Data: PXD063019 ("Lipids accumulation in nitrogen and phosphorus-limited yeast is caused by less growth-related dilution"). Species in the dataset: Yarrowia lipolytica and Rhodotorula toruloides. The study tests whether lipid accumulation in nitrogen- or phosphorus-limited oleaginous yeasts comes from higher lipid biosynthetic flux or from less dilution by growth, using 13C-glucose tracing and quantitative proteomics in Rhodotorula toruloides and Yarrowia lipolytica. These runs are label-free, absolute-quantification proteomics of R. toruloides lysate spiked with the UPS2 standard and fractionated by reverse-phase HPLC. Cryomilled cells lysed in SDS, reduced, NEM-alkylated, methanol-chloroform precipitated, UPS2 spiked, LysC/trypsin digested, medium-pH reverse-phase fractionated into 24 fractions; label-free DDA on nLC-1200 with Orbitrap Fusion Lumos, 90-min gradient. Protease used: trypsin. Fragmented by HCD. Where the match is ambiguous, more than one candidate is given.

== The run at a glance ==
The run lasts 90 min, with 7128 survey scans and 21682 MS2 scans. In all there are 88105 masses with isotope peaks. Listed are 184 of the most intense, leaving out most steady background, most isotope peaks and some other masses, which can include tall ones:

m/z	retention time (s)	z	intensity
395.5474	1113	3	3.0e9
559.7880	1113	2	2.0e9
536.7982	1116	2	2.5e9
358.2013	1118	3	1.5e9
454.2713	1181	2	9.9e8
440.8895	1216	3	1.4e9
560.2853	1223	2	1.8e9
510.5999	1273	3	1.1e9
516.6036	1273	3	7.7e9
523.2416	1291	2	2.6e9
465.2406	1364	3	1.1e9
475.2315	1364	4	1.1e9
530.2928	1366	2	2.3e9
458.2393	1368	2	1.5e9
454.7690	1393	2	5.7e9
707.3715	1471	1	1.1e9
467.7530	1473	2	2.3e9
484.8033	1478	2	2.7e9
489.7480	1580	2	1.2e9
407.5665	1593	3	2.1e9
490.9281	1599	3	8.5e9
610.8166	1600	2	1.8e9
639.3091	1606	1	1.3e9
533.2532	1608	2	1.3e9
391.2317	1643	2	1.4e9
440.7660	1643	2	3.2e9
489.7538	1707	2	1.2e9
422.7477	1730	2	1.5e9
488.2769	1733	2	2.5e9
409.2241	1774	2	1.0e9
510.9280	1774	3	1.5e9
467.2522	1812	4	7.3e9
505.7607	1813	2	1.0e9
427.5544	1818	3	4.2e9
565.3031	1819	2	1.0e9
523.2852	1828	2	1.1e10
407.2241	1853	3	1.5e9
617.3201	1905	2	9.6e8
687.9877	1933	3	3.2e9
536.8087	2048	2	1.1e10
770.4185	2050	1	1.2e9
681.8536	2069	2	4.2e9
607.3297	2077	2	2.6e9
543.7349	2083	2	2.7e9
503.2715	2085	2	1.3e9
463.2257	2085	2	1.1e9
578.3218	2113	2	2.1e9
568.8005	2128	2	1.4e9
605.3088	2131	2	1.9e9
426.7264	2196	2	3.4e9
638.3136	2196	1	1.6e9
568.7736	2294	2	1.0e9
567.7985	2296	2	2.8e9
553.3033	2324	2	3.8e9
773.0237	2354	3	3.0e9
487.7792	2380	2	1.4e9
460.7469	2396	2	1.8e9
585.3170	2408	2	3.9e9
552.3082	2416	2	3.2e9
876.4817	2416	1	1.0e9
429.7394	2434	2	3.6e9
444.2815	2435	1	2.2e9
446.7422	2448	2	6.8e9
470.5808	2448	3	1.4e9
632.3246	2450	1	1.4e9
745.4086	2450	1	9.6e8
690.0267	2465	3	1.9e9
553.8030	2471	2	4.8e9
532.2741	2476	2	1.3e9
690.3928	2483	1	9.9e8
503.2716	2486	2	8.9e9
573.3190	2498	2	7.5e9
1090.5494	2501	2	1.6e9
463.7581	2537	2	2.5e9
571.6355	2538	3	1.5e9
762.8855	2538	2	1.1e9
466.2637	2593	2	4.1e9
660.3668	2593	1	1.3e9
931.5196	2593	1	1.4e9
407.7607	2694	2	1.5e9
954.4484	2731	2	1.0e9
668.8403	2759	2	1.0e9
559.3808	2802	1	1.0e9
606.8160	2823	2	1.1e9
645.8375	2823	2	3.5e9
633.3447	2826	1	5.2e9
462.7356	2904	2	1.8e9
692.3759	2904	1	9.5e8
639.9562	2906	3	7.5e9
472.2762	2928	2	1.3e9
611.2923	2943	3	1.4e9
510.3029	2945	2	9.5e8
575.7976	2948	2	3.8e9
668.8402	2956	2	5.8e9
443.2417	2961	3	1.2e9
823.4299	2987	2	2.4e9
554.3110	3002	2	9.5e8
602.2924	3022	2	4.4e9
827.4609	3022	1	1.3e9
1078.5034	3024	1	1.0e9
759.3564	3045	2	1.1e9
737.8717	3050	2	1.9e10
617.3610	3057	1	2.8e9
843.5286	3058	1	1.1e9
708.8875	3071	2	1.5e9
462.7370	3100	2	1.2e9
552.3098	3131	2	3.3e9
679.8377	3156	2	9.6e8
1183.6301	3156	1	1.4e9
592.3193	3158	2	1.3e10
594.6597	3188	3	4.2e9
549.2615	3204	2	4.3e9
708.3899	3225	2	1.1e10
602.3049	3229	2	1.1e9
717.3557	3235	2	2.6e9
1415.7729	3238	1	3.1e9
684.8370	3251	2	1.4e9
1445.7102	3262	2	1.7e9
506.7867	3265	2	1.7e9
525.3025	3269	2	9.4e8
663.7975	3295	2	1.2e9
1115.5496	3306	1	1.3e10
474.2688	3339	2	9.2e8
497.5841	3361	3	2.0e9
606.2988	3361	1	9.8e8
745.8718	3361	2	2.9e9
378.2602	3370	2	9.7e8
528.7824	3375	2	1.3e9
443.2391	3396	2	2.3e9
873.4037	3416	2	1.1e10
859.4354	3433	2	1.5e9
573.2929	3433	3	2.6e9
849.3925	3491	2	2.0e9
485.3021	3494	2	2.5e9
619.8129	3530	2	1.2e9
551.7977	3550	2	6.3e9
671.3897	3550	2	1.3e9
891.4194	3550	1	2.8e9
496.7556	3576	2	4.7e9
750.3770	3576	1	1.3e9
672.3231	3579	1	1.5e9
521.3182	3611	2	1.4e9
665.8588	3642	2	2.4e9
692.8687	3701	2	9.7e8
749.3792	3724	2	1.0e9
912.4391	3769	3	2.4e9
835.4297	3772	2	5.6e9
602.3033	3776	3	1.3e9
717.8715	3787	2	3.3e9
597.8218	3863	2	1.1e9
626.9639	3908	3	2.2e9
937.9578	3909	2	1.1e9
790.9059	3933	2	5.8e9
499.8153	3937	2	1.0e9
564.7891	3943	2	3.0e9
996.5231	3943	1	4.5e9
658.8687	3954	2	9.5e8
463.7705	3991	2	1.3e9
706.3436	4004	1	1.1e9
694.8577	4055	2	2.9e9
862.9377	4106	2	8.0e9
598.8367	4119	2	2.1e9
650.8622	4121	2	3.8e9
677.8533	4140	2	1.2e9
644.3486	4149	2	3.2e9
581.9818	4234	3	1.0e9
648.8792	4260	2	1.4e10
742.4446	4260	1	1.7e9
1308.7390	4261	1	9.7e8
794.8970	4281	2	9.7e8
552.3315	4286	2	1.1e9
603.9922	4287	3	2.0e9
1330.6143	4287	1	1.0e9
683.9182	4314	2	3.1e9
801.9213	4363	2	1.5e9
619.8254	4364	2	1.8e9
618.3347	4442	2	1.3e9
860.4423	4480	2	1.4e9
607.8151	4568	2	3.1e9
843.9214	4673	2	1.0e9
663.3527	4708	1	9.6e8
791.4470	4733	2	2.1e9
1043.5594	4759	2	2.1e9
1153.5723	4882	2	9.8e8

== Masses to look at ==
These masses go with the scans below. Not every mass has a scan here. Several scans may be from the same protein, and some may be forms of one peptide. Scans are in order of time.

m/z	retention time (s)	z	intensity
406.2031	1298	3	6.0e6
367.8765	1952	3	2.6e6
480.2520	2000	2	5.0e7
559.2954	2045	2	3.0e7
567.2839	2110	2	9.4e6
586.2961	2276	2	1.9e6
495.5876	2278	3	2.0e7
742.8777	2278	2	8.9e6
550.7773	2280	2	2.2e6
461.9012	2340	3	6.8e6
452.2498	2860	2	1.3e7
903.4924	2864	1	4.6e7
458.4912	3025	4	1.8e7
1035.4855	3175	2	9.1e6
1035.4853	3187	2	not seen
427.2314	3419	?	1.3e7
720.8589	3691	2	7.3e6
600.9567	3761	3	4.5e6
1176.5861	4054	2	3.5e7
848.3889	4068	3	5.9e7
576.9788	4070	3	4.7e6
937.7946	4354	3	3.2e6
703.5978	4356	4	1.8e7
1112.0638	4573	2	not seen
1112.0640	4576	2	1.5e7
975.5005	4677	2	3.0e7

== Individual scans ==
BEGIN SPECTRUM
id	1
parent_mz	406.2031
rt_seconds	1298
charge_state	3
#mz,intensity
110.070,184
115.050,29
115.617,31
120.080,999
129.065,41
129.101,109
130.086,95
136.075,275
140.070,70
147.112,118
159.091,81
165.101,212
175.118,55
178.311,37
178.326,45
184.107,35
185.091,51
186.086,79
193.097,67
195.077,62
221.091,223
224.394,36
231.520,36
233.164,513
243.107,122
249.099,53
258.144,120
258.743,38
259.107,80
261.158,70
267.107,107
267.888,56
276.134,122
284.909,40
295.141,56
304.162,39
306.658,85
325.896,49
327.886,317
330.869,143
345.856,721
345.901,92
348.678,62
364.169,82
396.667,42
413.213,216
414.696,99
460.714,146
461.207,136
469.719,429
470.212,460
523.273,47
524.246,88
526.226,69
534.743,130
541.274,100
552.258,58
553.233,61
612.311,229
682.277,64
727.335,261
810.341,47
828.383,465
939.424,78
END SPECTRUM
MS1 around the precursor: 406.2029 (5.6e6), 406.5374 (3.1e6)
Matched peaks: 147.11 y(1) +K | 413.21 y(3) +HE | 541.27 y(4) +Q | 612.31 y(5) +A | 306.66 y(5)^2 | 727.34 y(6) +D | 364.17 y(6)^2 | 828.38 y(7) +T | 414.70 y(7)^2 | 552.26 y(9)^2 +FQ | 261.16 b(2) +LF | 129.10 y(1)-H2O | 130.09 y(1)-NH3 | 258.14 y(2)-H2O | 524.25 y(4)-NH3 | 939.42 y(8)-NH3 | 469.72 y(8)-H2O^2 | 470.21 y(8)-NH3^2 | 233.16 a(2) | 249.10 int. HE-H2O | 267.11 int. HE | 276.13 int. FQ | 110.07 imm(H) | 120.08 imm(F)
Plausible peptides:
1. LFQTDAQHEK - 99%

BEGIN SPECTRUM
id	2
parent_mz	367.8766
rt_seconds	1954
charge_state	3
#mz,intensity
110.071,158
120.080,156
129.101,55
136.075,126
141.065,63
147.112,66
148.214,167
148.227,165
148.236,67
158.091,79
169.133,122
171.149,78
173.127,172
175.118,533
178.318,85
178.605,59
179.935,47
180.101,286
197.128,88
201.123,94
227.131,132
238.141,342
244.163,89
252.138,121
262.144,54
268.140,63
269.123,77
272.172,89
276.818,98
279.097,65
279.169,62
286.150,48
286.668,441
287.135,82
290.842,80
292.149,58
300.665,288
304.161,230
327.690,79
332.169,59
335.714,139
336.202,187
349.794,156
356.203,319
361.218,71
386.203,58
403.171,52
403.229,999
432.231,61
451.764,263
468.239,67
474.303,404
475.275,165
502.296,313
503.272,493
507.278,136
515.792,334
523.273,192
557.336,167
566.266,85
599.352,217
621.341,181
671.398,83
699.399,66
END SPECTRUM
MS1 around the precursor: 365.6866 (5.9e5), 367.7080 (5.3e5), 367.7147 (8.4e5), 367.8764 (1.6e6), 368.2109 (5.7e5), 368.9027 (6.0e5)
Matched peaks: 175.12 y(1) +R | 304.16 y(2) +E | 403.23 y(3) +V | 502.30 y(4) +V | 599.35 y(5) +P | 451.76 y(7)^2 +RF | 515.79 y(8)^2 +Q | 356.20 b(3) +AQR | 178.61 b(3)^2 | 503.27 b(4) +F | 252.14 b(4)^2 | 300.67 b(5)^2 +P | 699.40 b(6) +V | 158.09 y(1)-NH3 | 286.15 y(2)-H2O | 287.14 y(2)-NH3 | 386.20 y(3)-NH3 | 507.28 y(8)-NH3^2 | 292.15 b(5)-NH3^2 | 475.28 a(4) | 671.40 a(6) | 169.13 int. PV-CO | 197.13 int. PV | 120.08 imm(F)
Plausible peptides:
1. AQRFPVVER - 99%

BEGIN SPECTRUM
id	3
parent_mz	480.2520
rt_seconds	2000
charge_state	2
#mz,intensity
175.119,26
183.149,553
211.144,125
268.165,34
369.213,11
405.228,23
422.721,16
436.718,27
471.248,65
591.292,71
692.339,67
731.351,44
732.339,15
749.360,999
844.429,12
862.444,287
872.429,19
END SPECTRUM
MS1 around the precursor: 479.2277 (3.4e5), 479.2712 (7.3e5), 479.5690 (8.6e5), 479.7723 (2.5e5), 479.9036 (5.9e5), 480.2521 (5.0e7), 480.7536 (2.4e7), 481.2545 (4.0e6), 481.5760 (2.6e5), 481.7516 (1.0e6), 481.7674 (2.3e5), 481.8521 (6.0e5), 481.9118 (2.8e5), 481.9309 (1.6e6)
Matched peaks: 175.12 y(1) +R | 405.23 y(3) +VM | 591.29 y(5) +GE | 692.34 y(6) +T | 749.36 y(7) +G | 862.44 y(8) +I | 211.14 b(2) +PI | 268.17 b(3) +G | 369.21 b(4) +T | 731.35 y(7)-H2O | 732.34 y(7)-NH3 | 844.43 y(8)-H2O | 422.72 y(8)-H2O^2 | 183.15 a(2) | 471.25 parent-H2O^2
Plausible peptides:
1. PIGTGEVMR - 99%

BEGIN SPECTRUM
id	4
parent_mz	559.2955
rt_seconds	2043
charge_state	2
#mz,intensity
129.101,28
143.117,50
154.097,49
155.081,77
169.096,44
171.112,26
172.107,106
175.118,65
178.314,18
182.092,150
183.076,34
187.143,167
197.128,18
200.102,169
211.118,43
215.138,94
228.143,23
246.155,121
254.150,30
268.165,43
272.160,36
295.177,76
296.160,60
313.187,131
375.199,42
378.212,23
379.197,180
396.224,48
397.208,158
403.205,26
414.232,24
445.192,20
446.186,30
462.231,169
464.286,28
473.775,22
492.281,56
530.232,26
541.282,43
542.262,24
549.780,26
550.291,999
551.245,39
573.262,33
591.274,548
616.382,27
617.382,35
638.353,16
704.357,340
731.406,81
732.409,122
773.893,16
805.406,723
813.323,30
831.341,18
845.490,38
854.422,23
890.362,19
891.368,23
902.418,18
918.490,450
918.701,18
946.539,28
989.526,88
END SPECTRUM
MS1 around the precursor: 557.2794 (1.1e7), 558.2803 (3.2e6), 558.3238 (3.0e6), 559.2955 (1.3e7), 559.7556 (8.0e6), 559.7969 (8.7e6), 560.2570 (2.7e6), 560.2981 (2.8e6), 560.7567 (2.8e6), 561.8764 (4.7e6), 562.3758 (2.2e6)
Matched peaks: 175.12 y(1) +R | 246.16 y(2) +A | 375.20 y(3) +E | 462.23 y(4) +S | 591.27 y(5) +E | 704.36 y(6) +I | 805.41 y(7) +T | 403.21 y(7)^2 | 918.49 y(8) +I | 989.53 y(9) +A | 200.10 b(2) +QA | 313.19 b(3) +I | 414.23 b(4) +T | 228.14 y(2)-H2O | 573.26 y(5)-H2O | 182.09 b(2)-H2O | 183.08 b(2)-NH3 | 295.18 b(3)-H2O | 296.16 b(3)-NH3 | 396.22 b(4)-H2O | 397.21 b(4)-NH3 | 638.35 b(6)-H2O | 854.42 b(8)-H2O | 172.11 a(2) | 550.29 parent-H2O^2 | 187.14 int. IT-CO | 197.13 int. IT-H2O | 215.14 int. IT
Plausible peptides:
1. QAITIESEAR - 99%

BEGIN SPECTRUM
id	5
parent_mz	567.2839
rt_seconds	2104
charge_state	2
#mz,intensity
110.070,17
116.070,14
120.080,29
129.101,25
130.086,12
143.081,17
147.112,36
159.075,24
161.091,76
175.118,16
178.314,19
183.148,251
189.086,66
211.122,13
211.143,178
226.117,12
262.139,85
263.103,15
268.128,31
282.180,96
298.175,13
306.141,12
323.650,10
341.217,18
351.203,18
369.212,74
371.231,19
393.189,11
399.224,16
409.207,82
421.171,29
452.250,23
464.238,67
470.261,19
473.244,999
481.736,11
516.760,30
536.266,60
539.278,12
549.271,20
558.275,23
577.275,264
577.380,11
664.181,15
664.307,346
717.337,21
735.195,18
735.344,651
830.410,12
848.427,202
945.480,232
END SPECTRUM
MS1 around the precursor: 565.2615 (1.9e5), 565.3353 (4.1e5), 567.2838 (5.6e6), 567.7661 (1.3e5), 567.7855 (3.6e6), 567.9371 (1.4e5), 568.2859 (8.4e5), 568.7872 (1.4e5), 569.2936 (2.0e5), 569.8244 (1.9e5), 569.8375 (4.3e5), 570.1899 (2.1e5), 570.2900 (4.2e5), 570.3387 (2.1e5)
Matched peaks: 175.12 y(1) +R | 393.19 y(3) +MS | 577.28 y(5) +PS | 664.31 y(6) +S | 735.34 y(7) +A | 848.43 y(8) +L | 945.48 y(9) +P | 473.24 y(9)^2 | 516.76 y(10)^2 +S | 189.09 b(2) +TS | 399.22 b(4) +PL | 470.26 b(5) +A | 323.65 y(6)-H2O^2 | 717.34 y(7)-H2O | 830.41 y(8)-H2O | 464.24 y(9)-H2O^2 | 268.13 b(3)-H2O | 452.25 b(5)-H2O | 539.28 b(6)-H2O | 161.09 a(2) | 371.23 a(4) | 558.28 parent-H2O^2 | 159.08 int. AS | 183.15 int. PL-CO | 211.14 int. PL | 282.18 int. PLA | 298.18 int. SPL | 369.21 int. SPLA
Plausible peptides:
1. TSPLASPSMSR - 99%

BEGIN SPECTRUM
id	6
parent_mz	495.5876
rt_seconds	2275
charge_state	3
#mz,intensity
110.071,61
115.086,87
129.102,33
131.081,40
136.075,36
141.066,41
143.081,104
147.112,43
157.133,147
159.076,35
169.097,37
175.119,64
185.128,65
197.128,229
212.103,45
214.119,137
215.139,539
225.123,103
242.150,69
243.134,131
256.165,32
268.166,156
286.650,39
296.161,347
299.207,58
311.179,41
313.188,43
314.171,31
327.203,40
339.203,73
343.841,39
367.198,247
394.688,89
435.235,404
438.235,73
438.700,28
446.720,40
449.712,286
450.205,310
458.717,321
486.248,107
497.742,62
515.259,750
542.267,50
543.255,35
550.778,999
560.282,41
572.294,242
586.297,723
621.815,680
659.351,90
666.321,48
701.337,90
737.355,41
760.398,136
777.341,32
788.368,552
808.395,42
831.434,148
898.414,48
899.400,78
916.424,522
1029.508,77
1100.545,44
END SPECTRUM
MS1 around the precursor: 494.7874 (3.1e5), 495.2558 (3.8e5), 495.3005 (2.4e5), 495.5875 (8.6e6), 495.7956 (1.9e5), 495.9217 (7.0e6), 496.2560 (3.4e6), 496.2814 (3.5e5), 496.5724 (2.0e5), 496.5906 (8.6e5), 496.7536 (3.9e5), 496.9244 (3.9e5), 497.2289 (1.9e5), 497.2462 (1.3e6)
Matched peaks: 175.12 y(1) +R | 435.24 y(3) +PY | 572.29 y(4) +H | 286.65 y(4)^2 | 701.34 y(5) +E | 788.37 y(6) +S | 394.69 y(6)^2 | 916.42 y(7) +Q | 458.72 y(7)^2 | 1029.51 y(8) +I | 515.26 y(8)^2 | 1100.55 y(9) +A | 550.78 y(9)^2 | 586.30 y(10)^2 +A | 621.82 y(11)^2 +A | 243.13 b(2) +EL | 314.17 b(3) +A | 898.41 y(7)-H2O | 899.40 y(7)-NH3 | 449.71 y(7)-H2O^2 | 450.21 y(7)-NH3^2 | 542.27 y(9)-NH3^2 | 225.12 b(2)-H2O | 296.16 b(3)-H2O | 367.20 b(4)-H2O | 438.24 b(5)-H2O | 215.14 a(2) | 115.09 int. AA-CO | 143.08 int. AA | 157.13 int. LA-CO | 185.13 int. LA | 214.12 int. AAA | 242.15 int. IQ | 256.17 int. LAA | 313.19 int. AIQ | 327.20 int. LAAA | 110.07 imm(H) | 136.08 imm(Y)
Plausible peptides:
1. ELAAAIQSEHPYR - 99%

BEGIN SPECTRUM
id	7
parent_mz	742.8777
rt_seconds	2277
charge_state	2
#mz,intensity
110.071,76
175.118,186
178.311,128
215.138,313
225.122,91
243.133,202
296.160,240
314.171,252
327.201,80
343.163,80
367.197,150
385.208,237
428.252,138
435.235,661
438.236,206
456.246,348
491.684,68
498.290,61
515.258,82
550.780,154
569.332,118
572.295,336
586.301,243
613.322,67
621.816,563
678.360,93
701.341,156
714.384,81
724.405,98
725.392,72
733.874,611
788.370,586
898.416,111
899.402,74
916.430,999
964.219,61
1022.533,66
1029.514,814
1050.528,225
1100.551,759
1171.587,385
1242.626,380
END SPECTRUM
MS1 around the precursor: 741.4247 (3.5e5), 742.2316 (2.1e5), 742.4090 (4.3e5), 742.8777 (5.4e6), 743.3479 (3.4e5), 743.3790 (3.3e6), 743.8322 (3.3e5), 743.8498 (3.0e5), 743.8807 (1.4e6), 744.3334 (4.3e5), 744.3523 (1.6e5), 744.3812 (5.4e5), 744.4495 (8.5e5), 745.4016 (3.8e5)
The same neutral mass as scan 6, in a different charge state and at about the same time. The peaks in common include scan 6's y(6), y(7), y(8), y(8)^2, y(9), y(9)^2, y(10)^2 and y(11)^2.
Matched peaks: 175.12 y(1) +R | 435.24 y(3) +PY | 572.30 y(4) +H | 701.34 y(5) +E | 788.37 y(6) +S | 916.43 y(7) +Q | 1029.51 y(8) +I | 515.26 y(8)^2 | 1100.55 y(9) +A | 550.78 y(9)^2 | 1171.59 y(10) +A | 586.30 y(10)^2 | 1242.63 y(11) +A | 621.82 y(11)^2 | 678.36 y(12)^2 +L | 243.13 b(2) +EL | 314.17 b(3) +A | 385.21 b(4) +A | 456.25 b(5) +A | 569.33 b(6) +I | 1050.53 b(10) | 898.42 y(7)-H2O | 899.40 y(7)-NH3 | 225.12 b(2)-H2O | 296.16 b(3)-H2O | 367.20 b(4)-H2O | 438.24 b(5)-H2O | 215.14 a(2) | 428.25 a(5) | 1022.53 a(10) | 733.87 parent-H2O^2 | 327.20 int. LAAA | 110.07 imm(H)
Plausible peptides:
1. ELAAAIQSEHPYR - 99%

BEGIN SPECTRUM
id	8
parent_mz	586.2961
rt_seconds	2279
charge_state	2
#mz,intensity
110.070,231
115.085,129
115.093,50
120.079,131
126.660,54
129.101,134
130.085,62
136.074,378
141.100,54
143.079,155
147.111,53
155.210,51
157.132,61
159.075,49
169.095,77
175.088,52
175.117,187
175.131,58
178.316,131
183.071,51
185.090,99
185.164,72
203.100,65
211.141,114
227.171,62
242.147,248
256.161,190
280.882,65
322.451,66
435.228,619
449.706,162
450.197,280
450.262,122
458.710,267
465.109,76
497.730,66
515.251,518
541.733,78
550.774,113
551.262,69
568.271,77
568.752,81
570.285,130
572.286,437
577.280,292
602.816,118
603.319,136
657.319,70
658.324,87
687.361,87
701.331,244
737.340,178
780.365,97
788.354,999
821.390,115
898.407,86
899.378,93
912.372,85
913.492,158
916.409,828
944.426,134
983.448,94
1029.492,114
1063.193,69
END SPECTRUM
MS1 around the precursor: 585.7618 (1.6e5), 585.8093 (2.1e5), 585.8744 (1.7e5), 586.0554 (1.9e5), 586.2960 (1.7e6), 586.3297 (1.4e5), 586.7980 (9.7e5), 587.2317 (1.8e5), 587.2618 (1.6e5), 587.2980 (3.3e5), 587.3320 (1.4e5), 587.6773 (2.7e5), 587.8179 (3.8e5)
Relative to scan 7, the neutral mass is about 313.16 Da lighter. Recurring here: scan 7's y(3), y(4), y(5), y(6), y(7), y(8), y(8)^2 and y(9)^2. Moved by the same mass: scan 7's b(5) to 143.08 (b(2) here), b(6) to 256.16 (b(3) here).
Matched peaks: 175.12 y(1) +R | 435.23 y(3) +PY | 572.29 y(4) +H | 701.33 y(5) +E | 788.35 y(6) +S | 916.41 y(7) +Q | 458.71 y(7)^2 | 1029.49 y(8) +I | 515.25 y(8)^2 | 550.77 y(9)^2 +A | 143.08 b(2) +AA | 256.16 b(3) +I | 737.34 b(7) | 898.41 y(7)-H2O | 899.38 y(7)-NH3 | 449.71 y(7)-H2O^2 | 450.20 y(7)-NH3^2 | 115.09 a(2) | 577.28 parent-H2O^2 | 242.15 int. IQ | 110.07 imm(H) | 136.07 imm(Y)
Plausible peptides:
1. AAIQSEHPYR - 99%

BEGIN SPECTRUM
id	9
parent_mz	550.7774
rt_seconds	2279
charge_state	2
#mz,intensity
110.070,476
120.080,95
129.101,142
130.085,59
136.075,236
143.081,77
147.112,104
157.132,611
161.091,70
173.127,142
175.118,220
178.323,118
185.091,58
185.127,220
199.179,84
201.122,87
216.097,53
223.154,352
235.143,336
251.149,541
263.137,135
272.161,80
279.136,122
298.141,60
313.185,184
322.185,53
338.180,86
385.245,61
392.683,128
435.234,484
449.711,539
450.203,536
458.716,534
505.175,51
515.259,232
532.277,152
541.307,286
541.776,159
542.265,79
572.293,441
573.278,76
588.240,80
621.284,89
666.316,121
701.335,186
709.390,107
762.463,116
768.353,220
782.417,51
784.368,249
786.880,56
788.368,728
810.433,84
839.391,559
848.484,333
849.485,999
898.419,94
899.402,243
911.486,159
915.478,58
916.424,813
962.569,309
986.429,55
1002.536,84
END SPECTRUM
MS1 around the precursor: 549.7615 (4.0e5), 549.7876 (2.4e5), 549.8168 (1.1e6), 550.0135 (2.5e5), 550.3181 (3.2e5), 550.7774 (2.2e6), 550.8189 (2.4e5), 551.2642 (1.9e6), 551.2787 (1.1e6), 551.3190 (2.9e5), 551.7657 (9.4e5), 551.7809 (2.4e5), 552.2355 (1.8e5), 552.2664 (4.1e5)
Compared with scan 8, this peptide measures about 71.04 Da lighter. Recurring here: that scan's y(1), y(3), y(4), y(5), y(6), y(7), y(7)^2 and y(8)^2. Moved by the same mass: scan 8's b(3) to 185.13 (b(2) here), b(7) to 666.32 (b(6) here).
Matched peaks: 175.12 y(1) +R | 338.18 y(2) +Y | 435.23 y(3) +P | 572.29 y(4) +H | 701.34 y(5) +E | 788.37 y(6) +S | 916.42 y(7) +Q | 458.72 y(7)^2 | 515.26 y(8)^2 +I | 185.13 b(2) +AI | 313.19 b(3) +Q | 666.32 b(6) +SEH | 898.42 y(7)-H2O | 899.40 y(7)-NH3 | 449.71 y(7)-H2O^2 | 450.20 y(7)-NH3^2 | 157.13 a(2) | 541.78 parent-H2O^2 | 542.27 parent-NH3^2 | 216.10 int. QS | 110.07 imm(H) | 136.08 imm(Y)
Plausible peptides:
1. AIQSEHPYR - 99%

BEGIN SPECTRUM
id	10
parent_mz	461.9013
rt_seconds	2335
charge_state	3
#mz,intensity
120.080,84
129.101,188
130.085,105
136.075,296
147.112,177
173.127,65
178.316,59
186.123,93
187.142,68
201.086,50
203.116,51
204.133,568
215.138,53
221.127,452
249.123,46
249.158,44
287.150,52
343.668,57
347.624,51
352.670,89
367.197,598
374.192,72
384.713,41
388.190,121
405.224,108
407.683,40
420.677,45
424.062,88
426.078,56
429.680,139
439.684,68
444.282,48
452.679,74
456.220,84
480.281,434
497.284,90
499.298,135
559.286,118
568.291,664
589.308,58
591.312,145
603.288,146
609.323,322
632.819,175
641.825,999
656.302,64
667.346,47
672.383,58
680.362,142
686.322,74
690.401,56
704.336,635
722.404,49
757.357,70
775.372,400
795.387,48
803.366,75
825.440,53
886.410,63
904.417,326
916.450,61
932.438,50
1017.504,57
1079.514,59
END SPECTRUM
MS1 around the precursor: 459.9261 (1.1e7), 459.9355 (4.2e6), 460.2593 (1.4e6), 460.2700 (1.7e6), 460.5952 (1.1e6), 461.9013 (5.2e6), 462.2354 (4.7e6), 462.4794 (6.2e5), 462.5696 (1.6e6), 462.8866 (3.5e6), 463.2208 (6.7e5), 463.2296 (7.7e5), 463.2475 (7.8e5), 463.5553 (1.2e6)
Matched peaks: 147.11 y(1) +K | 204.13 y(2) +G | 367.20 y(3) +Y | 480.28 y(4) +L | 609.32 y(5) +E | 680.36 y(6) +A | 795.39 y(7) +D | 568.29 y(10)^2 +RPS | 641.83 y(11)^2 +F | 249.12 b(2) +TF | 405.22 b(3) +R | 203.12 b(3)^2 | 589.31 b(5) +PS | 704.34 b(6) +D | 352.67 b(6)^2 | 775.37 b(7) +A | 388.19 b(7)^2 | 904.42 b(8) +E | 1017.50 b(9) +L | 129.10 y(1)-H2O | 130.09 y(1)-NH3 | 186.12 y(2)-H2O | 591.31 y(5)-H2O | 559.29 y(10)-H2O^2 | 632.82 y(11)-H2O^2 | 686.32 b(6)-H2O | 343.67 b(6)-H2O^2 | 757.36 b(7)-H2O | 886.41 b(8)-H2O | 221.13 a(2) | 201.09 int. AE | 456.22 int. RPSD | 120.08 imm(F) | 136.08 imm(Y)
Plausible peptides:
1. TFRPSDAELYGK - 99%

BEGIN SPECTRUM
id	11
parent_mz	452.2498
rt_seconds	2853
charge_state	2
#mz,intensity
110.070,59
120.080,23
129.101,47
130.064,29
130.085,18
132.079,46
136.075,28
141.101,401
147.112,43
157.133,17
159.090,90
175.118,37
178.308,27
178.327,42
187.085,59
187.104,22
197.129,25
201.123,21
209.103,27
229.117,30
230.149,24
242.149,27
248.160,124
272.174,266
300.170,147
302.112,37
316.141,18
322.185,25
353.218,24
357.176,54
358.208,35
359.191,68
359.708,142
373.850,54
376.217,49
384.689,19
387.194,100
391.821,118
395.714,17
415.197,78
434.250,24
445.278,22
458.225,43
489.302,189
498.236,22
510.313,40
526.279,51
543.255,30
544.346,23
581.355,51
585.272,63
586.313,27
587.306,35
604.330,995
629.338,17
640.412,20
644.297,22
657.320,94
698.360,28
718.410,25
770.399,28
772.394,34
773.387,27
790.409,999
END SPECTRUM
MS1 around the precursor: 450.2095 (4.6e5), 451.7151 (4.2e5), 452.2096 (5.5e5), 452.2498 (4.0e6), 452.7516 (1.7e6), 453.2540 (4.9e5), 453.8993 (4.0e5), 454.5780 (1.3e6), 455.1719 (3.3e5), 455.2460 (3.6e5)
Matched peaks: 147.11 y(1) +K | 248.16 y(2) +T | 376.22 y(3) +Q | 489.30 y(4) +L | 604.33 y(5) +D | 790.41 y(6) +W | 300.17 b(2) +IW | 415.20 b(3) +D | 129.10 y(1)-H2O | 130.09 y(1)-NH3 | 230.15 y(2)-H2O | 358.21 y(3)-H2O | 359.19 y(3)-NH3 | 586.31 y(5)-H2O | 587.31 y(5)-NH3 | 772.39 y(6)-H2O | 773.39 y(6)-NH3 | 387.19 y(6)-NH3^2 | 272.17 a(2) | 201.12 int. DL-CO | 229.12 int. DL | 242.15 int. LQ | 302.11 int. WD | 357.18 int. DLQ | 458.23 int. DLQT | 543.26 int. WDLQ | 159.09 imm(W)
Plausible peptides:
1. IWDLQTK - 95%

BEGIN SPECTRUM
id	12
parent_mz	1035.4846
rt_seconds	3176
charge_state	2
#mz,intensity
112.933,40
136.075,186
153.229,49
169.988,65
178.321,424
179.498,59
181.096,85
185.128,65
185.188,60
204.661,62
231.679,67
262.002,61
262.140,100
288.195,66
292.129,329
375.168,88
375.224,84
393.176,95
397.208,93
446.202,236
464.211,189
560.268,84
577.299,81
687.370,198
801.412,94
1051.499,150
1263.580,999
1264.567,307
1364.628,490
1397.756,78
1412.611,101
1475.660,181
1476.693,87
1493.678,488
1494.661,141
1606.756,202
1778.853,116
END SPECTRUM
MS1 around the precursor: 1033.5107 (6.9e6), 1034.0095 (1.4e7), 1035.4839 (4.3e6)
Matched peaks: 262.14 y(2) +DK | 375.22 y(3) +L | 687.37 y(7) | 801.41 y(8) +N | 1051.50 y(10) +YS | 1263.58 y(12) +PD | 1364.63 y(13) +T | 1493.68 y(14) +Q[+0.9840] | 1606.76 y(15) +I | 1778.85 y(17) +TA | 292.13 b(2) +YQ | 393.18 b(3) +T | 464.21 b(4) +A | 577.30 b(5) +I | 1475.66 y(14)-H2O | 375.17 b(3)-H2O | 446.20 b(4)-H2O | 560.27 b(5)-NH3 | 185.13 int. AI | 136.08 imm(Y)
Plausible peptides:
1. YQTAIQ[+0.9840]TPDYSNGPSALDK - 99%

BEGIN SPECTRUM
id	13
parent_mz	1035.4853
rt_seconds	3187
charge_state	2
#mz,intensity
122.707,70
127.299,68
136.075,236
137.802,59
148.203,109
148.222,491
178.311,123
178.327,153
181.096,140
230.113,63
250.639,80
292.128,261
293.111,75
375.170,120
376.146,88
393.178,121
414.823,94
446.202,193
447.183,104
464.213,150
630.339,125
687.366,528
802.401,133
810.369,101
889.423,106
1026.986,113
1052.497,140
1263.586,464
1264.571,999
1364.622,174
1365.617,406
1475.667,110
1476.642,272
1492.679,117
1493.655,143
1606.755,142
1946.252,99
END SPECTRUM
The same precursor as scan 12 and at about the same time. A modification may sit on another residue here, which would move the fragments between the two sites. The peaks in common include scan 12's b(2), b(3), b(4), y(7), y(14) and y(15).
Matched peaks: 630.34 y(6) | 687.37 y(7) +G | 802.40 y(8) +N[+0.9840] | 889.42 y(9) +S | 1052.50 y(10) +Y | 1264.57 y(12) +PD | 1365.62 y(13) +T | 1493.66 y(14) +Q | 1606.76 y(15) +I | 292.13 b(2) +YQ | 393.18 b(3) +T | 464.21 b(4) +A | 1475.67 y(14)-H2O | 1476.64 y(14)-NH3 | 375.17 b(3)-H2O | 376.15 b(3)-NH3 | 446.20 b(4)-H2O | 447.18 b(4)-NH3 | 1026.99 parent-NH3^2 | 230.11 int. QT | 136.08 imm(Y)
Plausible peptides:
1. YQTAIQTPDYSN[+0.9840]GPSALDK - 99%

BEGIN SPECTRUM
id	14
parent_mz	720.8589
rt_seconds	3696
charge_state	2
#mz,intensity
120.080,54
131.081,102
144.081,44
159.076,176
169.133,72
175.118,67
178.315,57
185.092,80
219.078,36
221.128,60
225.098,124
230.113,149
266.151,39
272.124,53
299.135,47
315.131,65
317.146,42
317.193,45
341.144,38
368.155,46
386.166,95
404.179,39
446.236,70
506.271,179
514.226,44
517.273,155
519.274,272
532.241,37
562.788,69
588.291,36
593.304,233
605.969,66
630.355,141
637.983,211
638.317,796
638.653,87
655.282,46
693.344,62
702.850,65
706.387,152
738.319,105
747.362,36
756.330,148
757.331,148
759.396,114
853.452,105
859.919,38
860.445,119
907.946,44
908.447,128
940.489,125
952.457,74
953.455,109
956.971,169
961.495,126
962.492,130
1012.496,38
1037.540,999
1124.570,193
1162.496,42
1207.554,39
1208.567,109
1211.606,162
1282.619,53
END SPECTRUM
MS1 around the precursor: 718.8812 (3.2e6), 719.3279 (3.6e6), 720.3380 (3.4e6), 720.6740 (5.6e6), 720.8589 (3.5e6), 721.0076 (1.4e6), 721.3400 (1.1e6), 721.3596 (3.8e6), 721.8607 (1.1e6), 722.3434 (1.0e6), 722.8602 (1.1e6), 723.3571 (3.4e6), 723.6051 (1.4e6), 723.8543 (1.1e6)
Matched peaks: 175.12 y(1) +R | 506.27 y(4) +PSF | 593.30 y(5) +S | 706.39 y(6) +L | 853.45 y(7) +F | 940.49 y(8) +S | 1037.54 y(9) +P | 519.27 y(9)^2 | 1124.57 y(10) +S | 562.79 y(10)^2 | 1211.61 y(11) +S | 159.08 b(2) +SA | 230.11 b(3) +A | 317.15 b(4) +S | 404.18 b(5) +S | 299.14 b(4)-H2O | 386.17 b(5)-H2O | 131.08 a(2) | 185.09 int. SP | 272.12 int. SSP | 120.08 imm(F)
Plausible peptides:
1. SAASSPSFLSPSFR - 99%

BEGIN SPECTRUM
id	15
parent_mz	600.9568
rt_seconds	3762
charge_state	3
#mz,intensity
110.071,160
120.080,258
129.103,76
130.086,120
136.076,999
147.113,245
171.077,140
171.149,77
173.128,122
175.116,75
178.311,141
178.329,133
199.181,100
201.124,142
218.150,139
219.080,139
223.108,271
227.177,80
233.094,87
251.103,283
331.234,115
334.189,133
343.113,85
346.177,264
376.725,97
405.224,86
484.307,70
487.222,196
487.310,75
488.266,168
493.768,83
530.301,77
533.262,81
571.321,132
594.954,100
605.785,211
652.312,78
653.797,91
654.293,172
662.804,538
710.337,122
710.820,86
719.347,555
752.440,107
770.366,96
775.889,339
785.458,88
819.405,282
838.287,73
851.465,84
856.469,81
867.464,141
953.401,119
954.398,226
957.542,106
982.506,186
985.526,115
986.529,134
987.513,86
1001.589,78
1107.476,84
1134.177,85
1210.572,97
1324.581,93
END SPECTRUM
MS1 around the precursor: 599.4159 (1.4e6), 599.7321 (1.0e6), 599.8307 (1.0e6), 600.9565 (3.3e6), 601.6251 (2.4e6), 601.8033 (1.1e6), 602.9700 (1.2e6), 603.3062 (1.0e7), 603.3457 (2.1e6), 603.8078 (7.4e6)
Matched peaks: 147.11 y(1) +K | 218.15 y(2) +A | 331.23 y(3) +L | 752.44 y(7) | 376.73 y(7)^2 | 867.46 y(8) +D | 982.51 y(9) +D | 1210.57 y(10) +C[+125.0477] | 605.79 y(10)^2 | 1324.58 y(11) +N | 662.80 y(11)^2 | 719.35 y(12)^2 +L | 775.89 y(13)^2 +L | 819.41 y(14)^2 +S | 251.10 b(2) +YS | 129.10 y(1)-H2O | 130.09 y(1)-NH3 | 201.12 y(2)-NH3 | 653.80 y(11)-H2O^2 | 654.29 y(11)-NH3^2 | 710.34 y(12)-H2O^2 | 710.82 y(12)-NH3^2 | 233.09 b(2)-H2O | 346.18 b(3)-H2O | 223.11 a(2) | 594.95 parent-H2O^3 | 199.18 int. LL-CO | 227.18 int. LL | 110.07 imm(H) | 136.08 imm(Y)
Plausible peptides:
1. YSLLNC[+125.0477]DDHQGVLAK - 99%

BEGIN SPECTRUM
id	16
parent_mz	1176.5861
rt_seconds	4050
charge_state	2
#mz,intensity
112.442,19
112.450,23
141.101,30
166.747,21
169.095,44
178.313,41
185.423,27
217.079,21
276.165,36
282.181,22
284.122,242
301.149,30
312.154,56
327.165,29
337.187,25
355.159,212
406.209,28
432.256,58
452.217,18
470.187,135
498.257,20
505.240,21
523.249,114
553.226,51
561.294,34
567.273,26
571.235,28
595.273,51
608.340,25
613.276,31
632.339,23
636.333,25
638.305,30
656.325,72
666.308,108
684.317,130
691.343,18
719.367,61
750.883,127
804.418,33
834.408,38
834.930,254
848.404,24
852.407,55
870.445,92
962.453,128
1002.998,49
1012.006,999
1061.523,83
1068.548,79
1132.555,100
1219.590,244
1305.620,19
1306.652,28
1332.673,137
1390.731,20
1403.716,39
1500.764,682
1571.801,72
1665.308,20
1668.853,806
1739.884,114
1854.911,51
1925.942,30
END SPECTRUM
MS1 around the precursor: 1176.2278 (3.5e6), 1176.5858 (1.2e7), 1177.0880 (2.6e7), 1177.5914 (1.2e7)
Matched peaks: 276.17 y(2) +TR | 432.26 y(4) +GV | 561.29 y(5) +E | 632.34 y(6) +A | 719.37 y(7) +S | 848.40 y(8) +E | 962.45 y(9) +N | 1061.52 y(10) +V | 1132.56 y(11) +A | 1219.59 y(12) +S | 1332.67 y(13) +L | 1403.72 y(14) +A | 1500.76 y(15) +P | 750.88 y(15)^2 | 1571.80 y(16) +A | 1668.85 y(17) +P | 834.93 y(17)^2 | 1739.88 y(18) +A | 870.45 y(18)^2 | 1854.91 y(19) +D | 1925.94 y(20) +A | 1012.01 y(21)^2 +P | 1068.55 y(22)^2 +L | 217.08 b(2) +DT | 498.26 b(5) +LPA | 613.28 b(6) +D | 684.32 b(7) +A | 852.41 b(9) +PA | 1390.73 b(15) | 1003.00 y(21)-H2O^2 | 312.15 b(3)-H2O | 595.27 b(6)-H2O | 666.31 b(7)-H2O | 834.41 b(9)-H2O | 656.33 a(7) | 141.10 int. PA-CO | 169.10 int. PA | 282.18 int. LPA | 284.12 int. PAD | 337.19 int. APAP | 355.16 int. PADA | 452.22 int. PADAP | 523.25 int. PADAPA
Plausible peptides:
1. DTLPADAPAPALSAVNESAEGVTR - 99%

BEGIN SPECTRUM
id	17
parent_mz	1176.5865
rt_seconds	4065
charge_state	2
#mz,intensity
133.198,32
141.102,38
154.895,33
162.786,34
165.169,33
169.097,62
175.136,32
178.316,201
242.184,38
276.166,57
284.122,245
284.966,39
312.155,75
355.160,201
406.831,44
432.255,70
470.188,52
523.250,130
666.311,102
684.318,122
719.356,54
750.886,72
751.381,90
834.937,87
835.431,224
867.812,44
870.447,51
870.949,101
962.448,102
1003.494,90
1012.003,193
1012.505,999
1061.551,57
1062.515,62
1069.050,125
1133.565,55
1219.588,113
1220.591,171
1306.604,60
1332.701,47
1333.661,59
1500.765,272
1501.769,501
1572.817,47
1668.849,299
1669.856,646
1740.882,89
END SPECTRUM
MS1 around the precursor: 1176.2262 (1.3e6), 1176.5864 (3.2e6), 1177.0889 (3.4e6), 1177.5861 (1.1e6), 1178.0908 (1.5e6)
Same precursor as scan 16 and at about the same time. The peaks in common include scan 16's y(9), y(12), y(15), y(15)^2, y(17), y(17)^2, y(18)^2 and y(21)^2.
Matched peaks: 276.17 y(2) +TR | 432.26 y(4) +GV | 962.45 y(9) | 1219.59 y(12) +SAV | 1500.77 y(15) +PAL | 750.89 y(15)^2 | 1668.85 y(17) +PA | 834.94 y(17)^2 | 870.45 y(18)^2 +A | 1012.00 y(21)^2 +PAD | 684.32 b(7) | 1003.49 y(21)-NH3^2 | 312.16 b(3)-H2O | 666.31 b(7)-H2O | 284.12 int. PAD | 355.16 int. PADA | 523.25 int. PADAPA | 751.38 y(15)^2 M+1 | 870.95 y(18)^2 M+1 | 1220.59 y(12) M+1
Plausible peptides:
1. DTLPADAPAPALSAVNESAEGVTR - 90%

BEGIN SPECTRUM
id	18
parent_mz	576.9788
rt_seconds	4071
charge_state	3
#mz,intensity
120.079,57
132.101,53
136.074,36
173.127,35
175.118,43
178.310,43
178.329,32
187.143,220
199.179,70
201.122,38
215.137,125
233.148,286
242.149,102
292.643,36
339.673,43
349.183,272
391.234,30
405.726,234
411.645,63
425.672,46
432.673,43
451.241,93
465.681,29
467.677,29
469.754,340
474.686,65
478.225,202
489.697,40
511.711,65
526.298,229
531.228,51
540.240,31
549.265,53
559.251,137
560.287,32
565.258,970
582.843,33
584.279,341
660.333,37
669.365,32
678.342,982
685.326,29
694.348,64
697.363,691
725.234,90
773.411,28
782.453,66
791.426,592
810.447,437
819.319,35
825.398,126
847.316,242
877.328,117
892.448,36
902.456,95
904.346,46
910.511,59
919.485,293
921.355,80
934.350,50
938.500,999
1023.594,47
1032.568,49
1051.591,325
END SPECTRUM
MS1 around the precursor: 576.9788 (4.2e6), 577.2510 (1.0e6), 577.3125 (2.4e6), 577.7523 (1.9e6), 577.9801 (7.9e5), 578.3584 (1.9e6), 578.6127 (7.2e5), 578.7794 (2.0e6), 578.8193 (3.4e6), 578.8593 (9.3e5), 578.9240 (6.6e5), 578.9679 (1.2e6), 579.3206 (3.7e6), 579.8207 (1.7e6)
Matched peaks: 175.12 y(1) +R | 349.18 y(3) +SS | 478.23 y(4) +E | 565.26 y(5) +S | 678.34 y(6) +I | 339.67 y(6)^2 | 791.43 y(7) +I | 919.49 y(8) +Q | 1032.57 y(9) +L | 584.28 b(5) | 292.64 b(5)^2 | 697.36 b(6) +L | 810.45 b(7) +L | 405.73 b(7)^2 | 938.50 b(8) +Q | 469.75 b(8)^2 | 1051.59 b(9) +I | 526.30 b(9)^2 | 582.84 b(10)^2 +I | 660.33 y(6)-H2O | 773.41 y(7)-H2O | 902.46 y(8)-NH3 | 451.24 y(8)-H2O^2 | 669.37 a(6) | 782.45 a(7) | 910.51 a(8) | 1023.59 a(9) | 173.13 int. IS-CO | 201.12 int. IS | 242.15 int. LQ
Plausible peptides:
1. RPSNELLQIISESSR - 99%

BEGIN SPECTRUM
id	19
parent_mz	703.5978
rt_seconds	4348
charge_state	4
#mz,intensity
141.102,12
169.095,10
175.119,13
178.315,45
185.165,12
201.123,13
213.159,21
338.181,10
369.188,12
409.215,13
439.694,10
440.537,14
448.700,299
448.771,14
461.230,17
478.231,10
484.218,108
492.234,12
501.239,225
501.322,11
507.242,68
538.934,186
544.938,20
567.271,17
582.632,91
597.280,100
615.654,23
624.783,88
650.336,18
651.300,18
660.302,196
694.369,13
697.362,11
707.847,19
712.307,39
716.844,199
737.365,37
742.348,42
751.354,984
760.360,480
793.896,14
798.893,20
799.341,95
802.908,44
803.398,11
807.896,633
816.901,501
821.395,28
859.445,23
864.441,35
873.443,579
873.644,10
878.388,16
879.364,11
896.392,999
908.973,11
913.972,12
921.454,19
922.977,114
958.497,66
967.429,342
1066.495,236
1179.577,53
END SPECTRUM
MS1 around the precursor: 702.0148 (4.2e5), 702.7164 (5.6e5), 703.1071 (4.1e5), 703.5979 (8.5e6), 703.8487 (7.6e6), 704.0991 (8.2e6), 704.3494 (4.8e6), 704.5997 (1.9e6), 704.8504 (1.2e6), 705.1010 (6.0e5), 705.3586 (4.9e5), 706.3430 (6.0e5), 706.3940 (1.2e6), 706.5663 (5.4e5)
Matched peaks: 175.12 y(1) +R | 338.18 y(2) +Y | 409.22 y(3) +A | 597.28 y(5) +GM | 712.31 y(6) +D | 799.34 y(7) +S | 896.39 y(8) +P | 448.70 y(8)^2 | 967.43 y(9) +A | 484.22 y(9)^2 | 1066.50 y(10) +V | 1179.58 y(11) +L | 650.34 b(6) | 737.37 b(7) +S | 369.19 b(7)^2 | 921.45 b(9) +PS | 461.23 b(9)^2 | 567.27 b(11)^2 +PD | 624.78 b(12)^2 +D | 660.30 b(13)^2 +A | 440.54 b(13)^3 | 716.84 b(14)^2 +L | 478.23 b(14)^3 | 760.36 b(15)^2 +S | 507.24 b(15)^3 | 816.90 b(16)^2 +I | 544.94 b(16)^3 | 873.44 b(17)^2 +L | 582.63 b(17)^3 | 922.98 b(18)^2 +V | 615.65 b(18)^3 | 958.50 b(19)^2 +A | 878.39 y(8)-H2O | 879.36 y(8)-NH3 | 439.69 y(8)-H2O^2 | 501.24 b(10)-NH3^2 | 651.30 b(13)-H2O^2 | 751.35 b(15)-H2O^2 | 807.90 b(16)-H2O^2 | 864.44 b(17)-H2O^2 | 913.97 b(18)-H2O^2 | 141.10 int. PA-CO | 169.10 int. PA | 185.17 int. LV-CO | 201.12 int. LS | 213.16 int. LV
Plausible peptides:
1. RPATSHSPSPDDALSILVAPSDGMAYR - 99%

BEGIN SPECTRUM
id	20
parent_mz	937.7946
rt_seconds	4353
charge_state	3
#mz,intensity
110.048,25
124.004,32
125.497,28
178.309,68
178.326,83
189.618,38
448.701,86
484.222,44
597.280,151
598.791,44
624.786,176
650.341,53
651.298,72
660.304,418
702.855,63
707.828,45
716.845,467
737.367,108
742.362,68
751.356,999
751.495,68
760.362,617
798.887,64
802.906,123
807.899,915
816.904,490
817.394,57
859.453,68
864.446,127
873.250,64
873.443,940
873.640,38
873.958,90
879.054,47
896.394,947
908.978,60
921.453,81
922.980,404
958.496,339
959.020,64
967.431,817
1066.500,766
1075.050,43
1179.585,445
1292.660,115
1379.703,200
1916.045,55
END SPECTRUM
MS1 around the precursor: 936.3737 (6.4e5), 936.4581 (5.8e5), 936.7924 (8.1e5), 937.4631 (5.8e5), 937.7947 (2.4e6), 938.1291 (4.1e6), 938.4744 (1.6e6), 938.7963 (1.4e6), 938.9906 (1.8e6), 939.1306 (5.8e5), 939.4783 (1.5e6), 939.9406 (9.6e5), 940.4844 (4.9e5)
Same neutral mass as scan 19, at another charge and at about the same time. The peaks in common include scan 19's b(19)^2, y(5), y(8), y(8)^2, y(9), y(9)^2, y(10) and y(11).
Matched peaks: 597.28 y(5) | 896.39 y(8) +PSD | 448.70 y(8)^2 | 967.43 y(9) +A | 484.22 y(9)^2 | 1066.50 y(10) +V | 1179.59 y(11) +L | 1292.66 y(12) +I | 1379.70 y(13) +S | 650.34 b(6) | 737.37 b(7) +S | 921.45 b(9) +PS | 624.79 b(12)^2 +PDD | 660.30 b(13)^2 +A | 716.85 b(14)^2 +L | 760.36 b(15)^2 +S | 816.90 b(16)^2 +I | 873.44 b(17)^2 +L | 922.98 b(18)^2 +V | 958.50 b(19)^2 +A | 817.39 b(8)-NH3 | 651.30 b(13)-H2O^2 | 751.36 b(15)-H2O^2 | 807.90 b(16)-H2O^2 | 864.45 b(17)-H2O^2
Plausible peptides:
1. RPATSHSPSPDDALSILVAPSDGMAYR - 90%

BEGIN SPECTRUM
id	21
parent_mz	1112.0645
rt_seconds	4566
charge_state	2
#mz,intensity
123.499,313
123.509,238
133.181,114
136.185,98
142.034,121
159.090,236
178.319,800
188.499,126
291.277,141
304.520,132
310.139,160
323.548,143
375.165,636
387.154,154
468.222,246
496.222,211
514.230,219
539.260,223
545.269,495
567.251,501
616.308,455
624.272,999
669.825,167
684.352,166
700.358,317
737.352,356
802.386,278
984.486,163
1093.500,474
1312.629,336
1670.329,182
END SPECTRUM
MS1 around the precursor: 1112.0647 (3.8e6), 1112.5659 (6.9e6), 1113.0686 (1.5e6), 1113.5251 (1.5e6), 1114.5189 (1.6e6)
Matched peaks: 700.36 y(6) | 1312.63 y(13) | 387.15 b(3) +EEQ | 684.35 b(6) +ALI
Plausible peptides:
1. EEQALINLAEQGGVAPELEGR - 60%

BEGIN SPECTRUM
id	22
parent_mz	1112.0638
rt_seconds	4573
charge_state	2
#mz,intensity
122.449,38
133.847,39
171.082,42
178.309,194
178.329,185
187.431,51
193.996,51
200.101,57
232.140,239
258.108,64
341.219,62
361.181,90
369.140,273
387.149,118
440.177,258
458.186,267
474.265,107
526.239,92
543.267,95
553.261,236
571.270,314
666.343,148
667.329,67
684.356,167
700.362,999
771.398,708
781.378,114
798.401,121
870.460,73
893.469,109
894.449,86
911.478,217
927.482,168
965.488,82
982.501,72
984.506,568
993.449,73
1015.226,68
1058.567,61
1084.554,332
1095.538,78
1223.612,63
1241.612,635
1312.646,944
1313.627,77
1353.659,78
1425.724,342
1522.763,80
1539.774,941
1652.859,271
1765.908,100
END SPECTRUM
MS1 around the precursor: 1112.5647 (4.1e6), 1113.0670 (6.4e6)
Matched peaks: 232.14 y(2) +GR | 361.18 y(3) +E | 474.27 y(4) +L | 700.36 y(6) +PE | 771.40 y(7) +A | 870.46 y(8) +V | 927.48 y(9) +G | 984.51 y(10) +G | 1241.61 y(12) +EQ | 1312.65 y(13) +A | 1425.72 y(14) +L | 1539.77 y(15) +N | 1652.86 y(16) +I | 387.15 b(3) +EEQ | 458.19 b(4) +A | 571.27 b(5) +L | 684.36 b(6) +I | 798.40 b(7) +N | 911.48 b(8) +L | 1353.66 b(13) | 1095.54 y(11)-NH3 | 1223.61 y(12)-H2O | 1522.76 y(15)-NH3 | 369.14 b(3)-H2O | 440.18 b(4)-H2O | 553.26 b(5)-H2O | 666.34 b(6)-H2O | 667.33 b(6)-NH3 | 781.38 b(7)-NH3 | 893.47 b(8)-H2O | 894.45 b(8)-NH3 | 965.49 b(9)-NH3 | 200.10 int. QA | 258.11 int. EQ | 341.22 int. LIN
Plausible peptides:
1. EEQALINLAEQGGVAPELEGR - 99%

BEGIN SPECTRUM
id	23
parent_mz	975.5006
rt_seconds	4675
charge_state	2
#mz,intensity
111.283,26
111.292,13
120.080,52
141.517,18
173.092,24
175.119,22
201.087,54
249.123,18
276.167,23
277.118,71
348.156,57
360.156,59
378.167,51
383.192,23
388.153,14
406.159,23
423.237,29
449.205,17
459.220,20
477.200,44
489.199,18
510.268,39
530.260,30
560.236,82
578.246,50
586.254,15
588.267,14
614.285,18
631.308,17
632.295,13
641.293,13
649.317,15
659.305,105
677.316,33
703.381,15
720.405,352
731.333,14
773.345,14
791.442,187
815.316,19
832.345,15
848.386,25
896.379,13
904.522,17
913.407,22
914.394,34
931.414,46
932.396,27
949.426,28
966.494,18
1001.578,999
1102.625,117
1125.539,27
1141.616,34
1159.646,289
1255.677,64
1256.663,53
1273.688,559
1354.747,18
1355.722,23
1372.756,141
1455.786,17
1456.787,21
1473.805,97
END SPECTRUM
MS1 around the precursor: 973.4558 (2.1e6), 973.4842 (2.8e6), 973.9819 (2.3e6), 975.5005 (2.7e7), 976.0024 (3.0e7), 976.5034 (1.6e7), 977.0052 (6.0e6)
Matched peaks: 175.12 y(1) +R | 276.17 y(2) +T | 423.24 y(3) +F | 510.27 y(4) +S | 720.41 y(6) +PL | 791.44 y(7) +A | 904.52 y(8) +I | 1001.58 y(9) +P | 1102.63 y(10) +T | 1159.65 y(11) +G | 1273.69 y(12) +N | 1372.76 y(13) +V | 1473.81 y(14) +T | 201.09 b(2) +AE | 348.16 b(3) +F | 477.20 b(4) +E | 578.25 b(5) +T | 677.32 b(6) +V | 848.39 b(8) +NG | 949.43 b(9) +T | 703.38 y(6)-NH3 | 1255.68 y(12)-H2O | 1256.66 y(12)-NH3 | 1354.75 y(13)-H2O | 1355.72 y(13)-NH3 | 1455.79 y(14)-H2O | 1456.79 y(14)-NH3 | 560.24 b(5)-H2O | 659.31 b(6)-H2O | 773.35 b(7)-H2O | 931.41 b(9)-H2O | 932.40 b(9)-NH3 | 173.09 a(2) | 449.21 a(4) | 649.32 a(6) | 966.49 parent-H2O^2 | 249.12 int. FT | 277.12 int. EF | 360.16 int. FET-H2O | 378.17 int. FET | 388.15 int. EFE-H2O | 406.16 int. EFE | 120.08 imm(F)
Plausible peptides:
1. AEFETVNGTPIAPLSFTR - 99%

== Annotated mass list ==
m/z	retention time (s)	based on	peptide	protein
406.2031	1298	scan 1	LFQTDAQHEK	WD40-repeat-containing domain protein (A0A2T0A4U2)
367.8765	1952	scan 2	AQRFPVVER	Uncharacterized protein (A0A0K3CE51)
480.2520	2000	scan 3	PIGTGEVMR	Alpha-mannosidase (A0A0K3CRH4)
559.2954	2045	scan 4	QAITIESEAR	4Fe-4S ferredoxin-type domain-containing protein (A0A2T0A5H5)
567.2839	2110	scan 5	TSPLASPSMSR	Uncharacterized protein (A0A0K3CE51)
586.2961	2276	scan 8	AAIQSEHPYR	4Fe-4S ferredoxin-type domain-containing protein (A0A2T0A5H5)
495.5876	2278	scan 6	ELAAAIQSEHPYR	4Fe-4S ferredoxin-type domain-containing protein (A0A2T0A5H5)
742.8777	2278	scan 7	ELAAAIQSEHPYR	4Fe-4S ferredoxin-type domain-containing protein (A0A2T0A5H5)
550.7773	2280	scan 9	AIQSEHPYR	4Fe-4S ferredoxin-type domain-containing protein (A0A2T0A5H5)
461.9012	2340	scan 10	TFRPSDAELYGK	Putative ubiquitin-protein ligase (A0A0K3C9C9)
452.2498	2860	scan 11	IWDLQTK	WD40-repeat-containing domain protein (A0A2T0A4U2)
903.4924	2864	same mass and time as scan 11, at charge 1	IWDLQTK	WD40-repeat-containing domain protein (A0A2T0A4U2)
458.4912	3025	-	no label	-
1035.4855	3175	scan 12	YQTAIQ[+0.9840]TPDYSNGPSALDK	4Fe-4S ferredoxin-type domain-containing protein (A0A2T0A5H5)
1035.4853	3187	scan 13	YQTAIQTPDYSN[+0.9840]GPSALDK	4Fe-4S ferredoxin-type domain-containing protein (A0A2T0A5H5)
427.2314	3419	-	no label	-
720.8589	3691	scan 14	SAASSPSFLSPSFR	Putative ubiquitin-protein ligase (A0A0K3C9C9)
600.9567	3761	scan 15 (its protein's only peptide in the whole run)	YSLLNC[+125.0477]DDHQGVLAK	RHTO0S08e00540g1_1 (A0A061B1K1) (rests on one peptide)
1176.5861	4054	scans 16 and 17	DTLPADAPAPALSAVNESAEGVTR	Uncharacterized protein (A0A0K3CE51)
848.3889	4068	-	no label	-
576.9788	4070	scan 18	RPSNELLQIISESSR	Uncharacterized protein (A0A0K3CE51)
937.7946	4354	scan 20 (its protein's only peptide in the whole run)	RPATSHSPSPDDALSILVAPSDGMAYR	FGENESH: predicted gene_4.104 protein (A0A0K3CD05) (rests on one peptide)
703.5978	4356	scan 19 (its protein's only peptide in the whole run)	RPATSHSPSPDDALSILVAPSDGMAYR	FGENESH: predicted gene_4.104 protein (A0A0K3CD05) (rests on one peptide)
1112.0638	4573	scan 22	EEQALINLAEQGGVAPELEGR	Uncharacterized protein (A0A0K3CE51)
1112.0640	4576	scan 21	EEQALINLAEQGGVAPELEGR (uncertain)	Uncharacterized protein (A0A0K3CE51), if the peptide is right
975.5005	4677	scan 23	AEFETVNGTPIAPLSFTR	Uncharacterized protein (A0A0K3CE51)

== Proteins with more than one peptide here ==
- Scans 1 and 11: 2 peptides of WD40-repeat-containing domain protein (AAT19DRAFT_15766, A0A2T0A4U2). These scans cover residues 10-19 and 116-122 of its 487 residues.
- Scans 2, 5, 16, 17, 18, 22 and 23: 6 peptides of Uncharacterized protein (FGENESH: predicted gene_2.486, A0A0K3CE51). These scans cover residues 205-215, 564-572, 754-768, 1249-1272, 1377-1394 and 1706-1726 of its 1763 residues. Scan 21 may belong here too.
- Scans 4, 6, 7, 8, 9, 12 and 13: 5 peptides of 4Fe-4S ferredoxin-type domain-containing protein (AAT19DRAFT_15973, A0A2T0A5H5). These scans cover residues 59-77, 147-156 and 221-233 of its 233 residues.
- Scans 10 and 14: 2 peptides of Putative ubiquitin-protein ligase (FGENESH: predicted gene_2.282, A0A0K3C9C9). These scans cover residues 658-671 and 1044-1055 of its 1056 residues.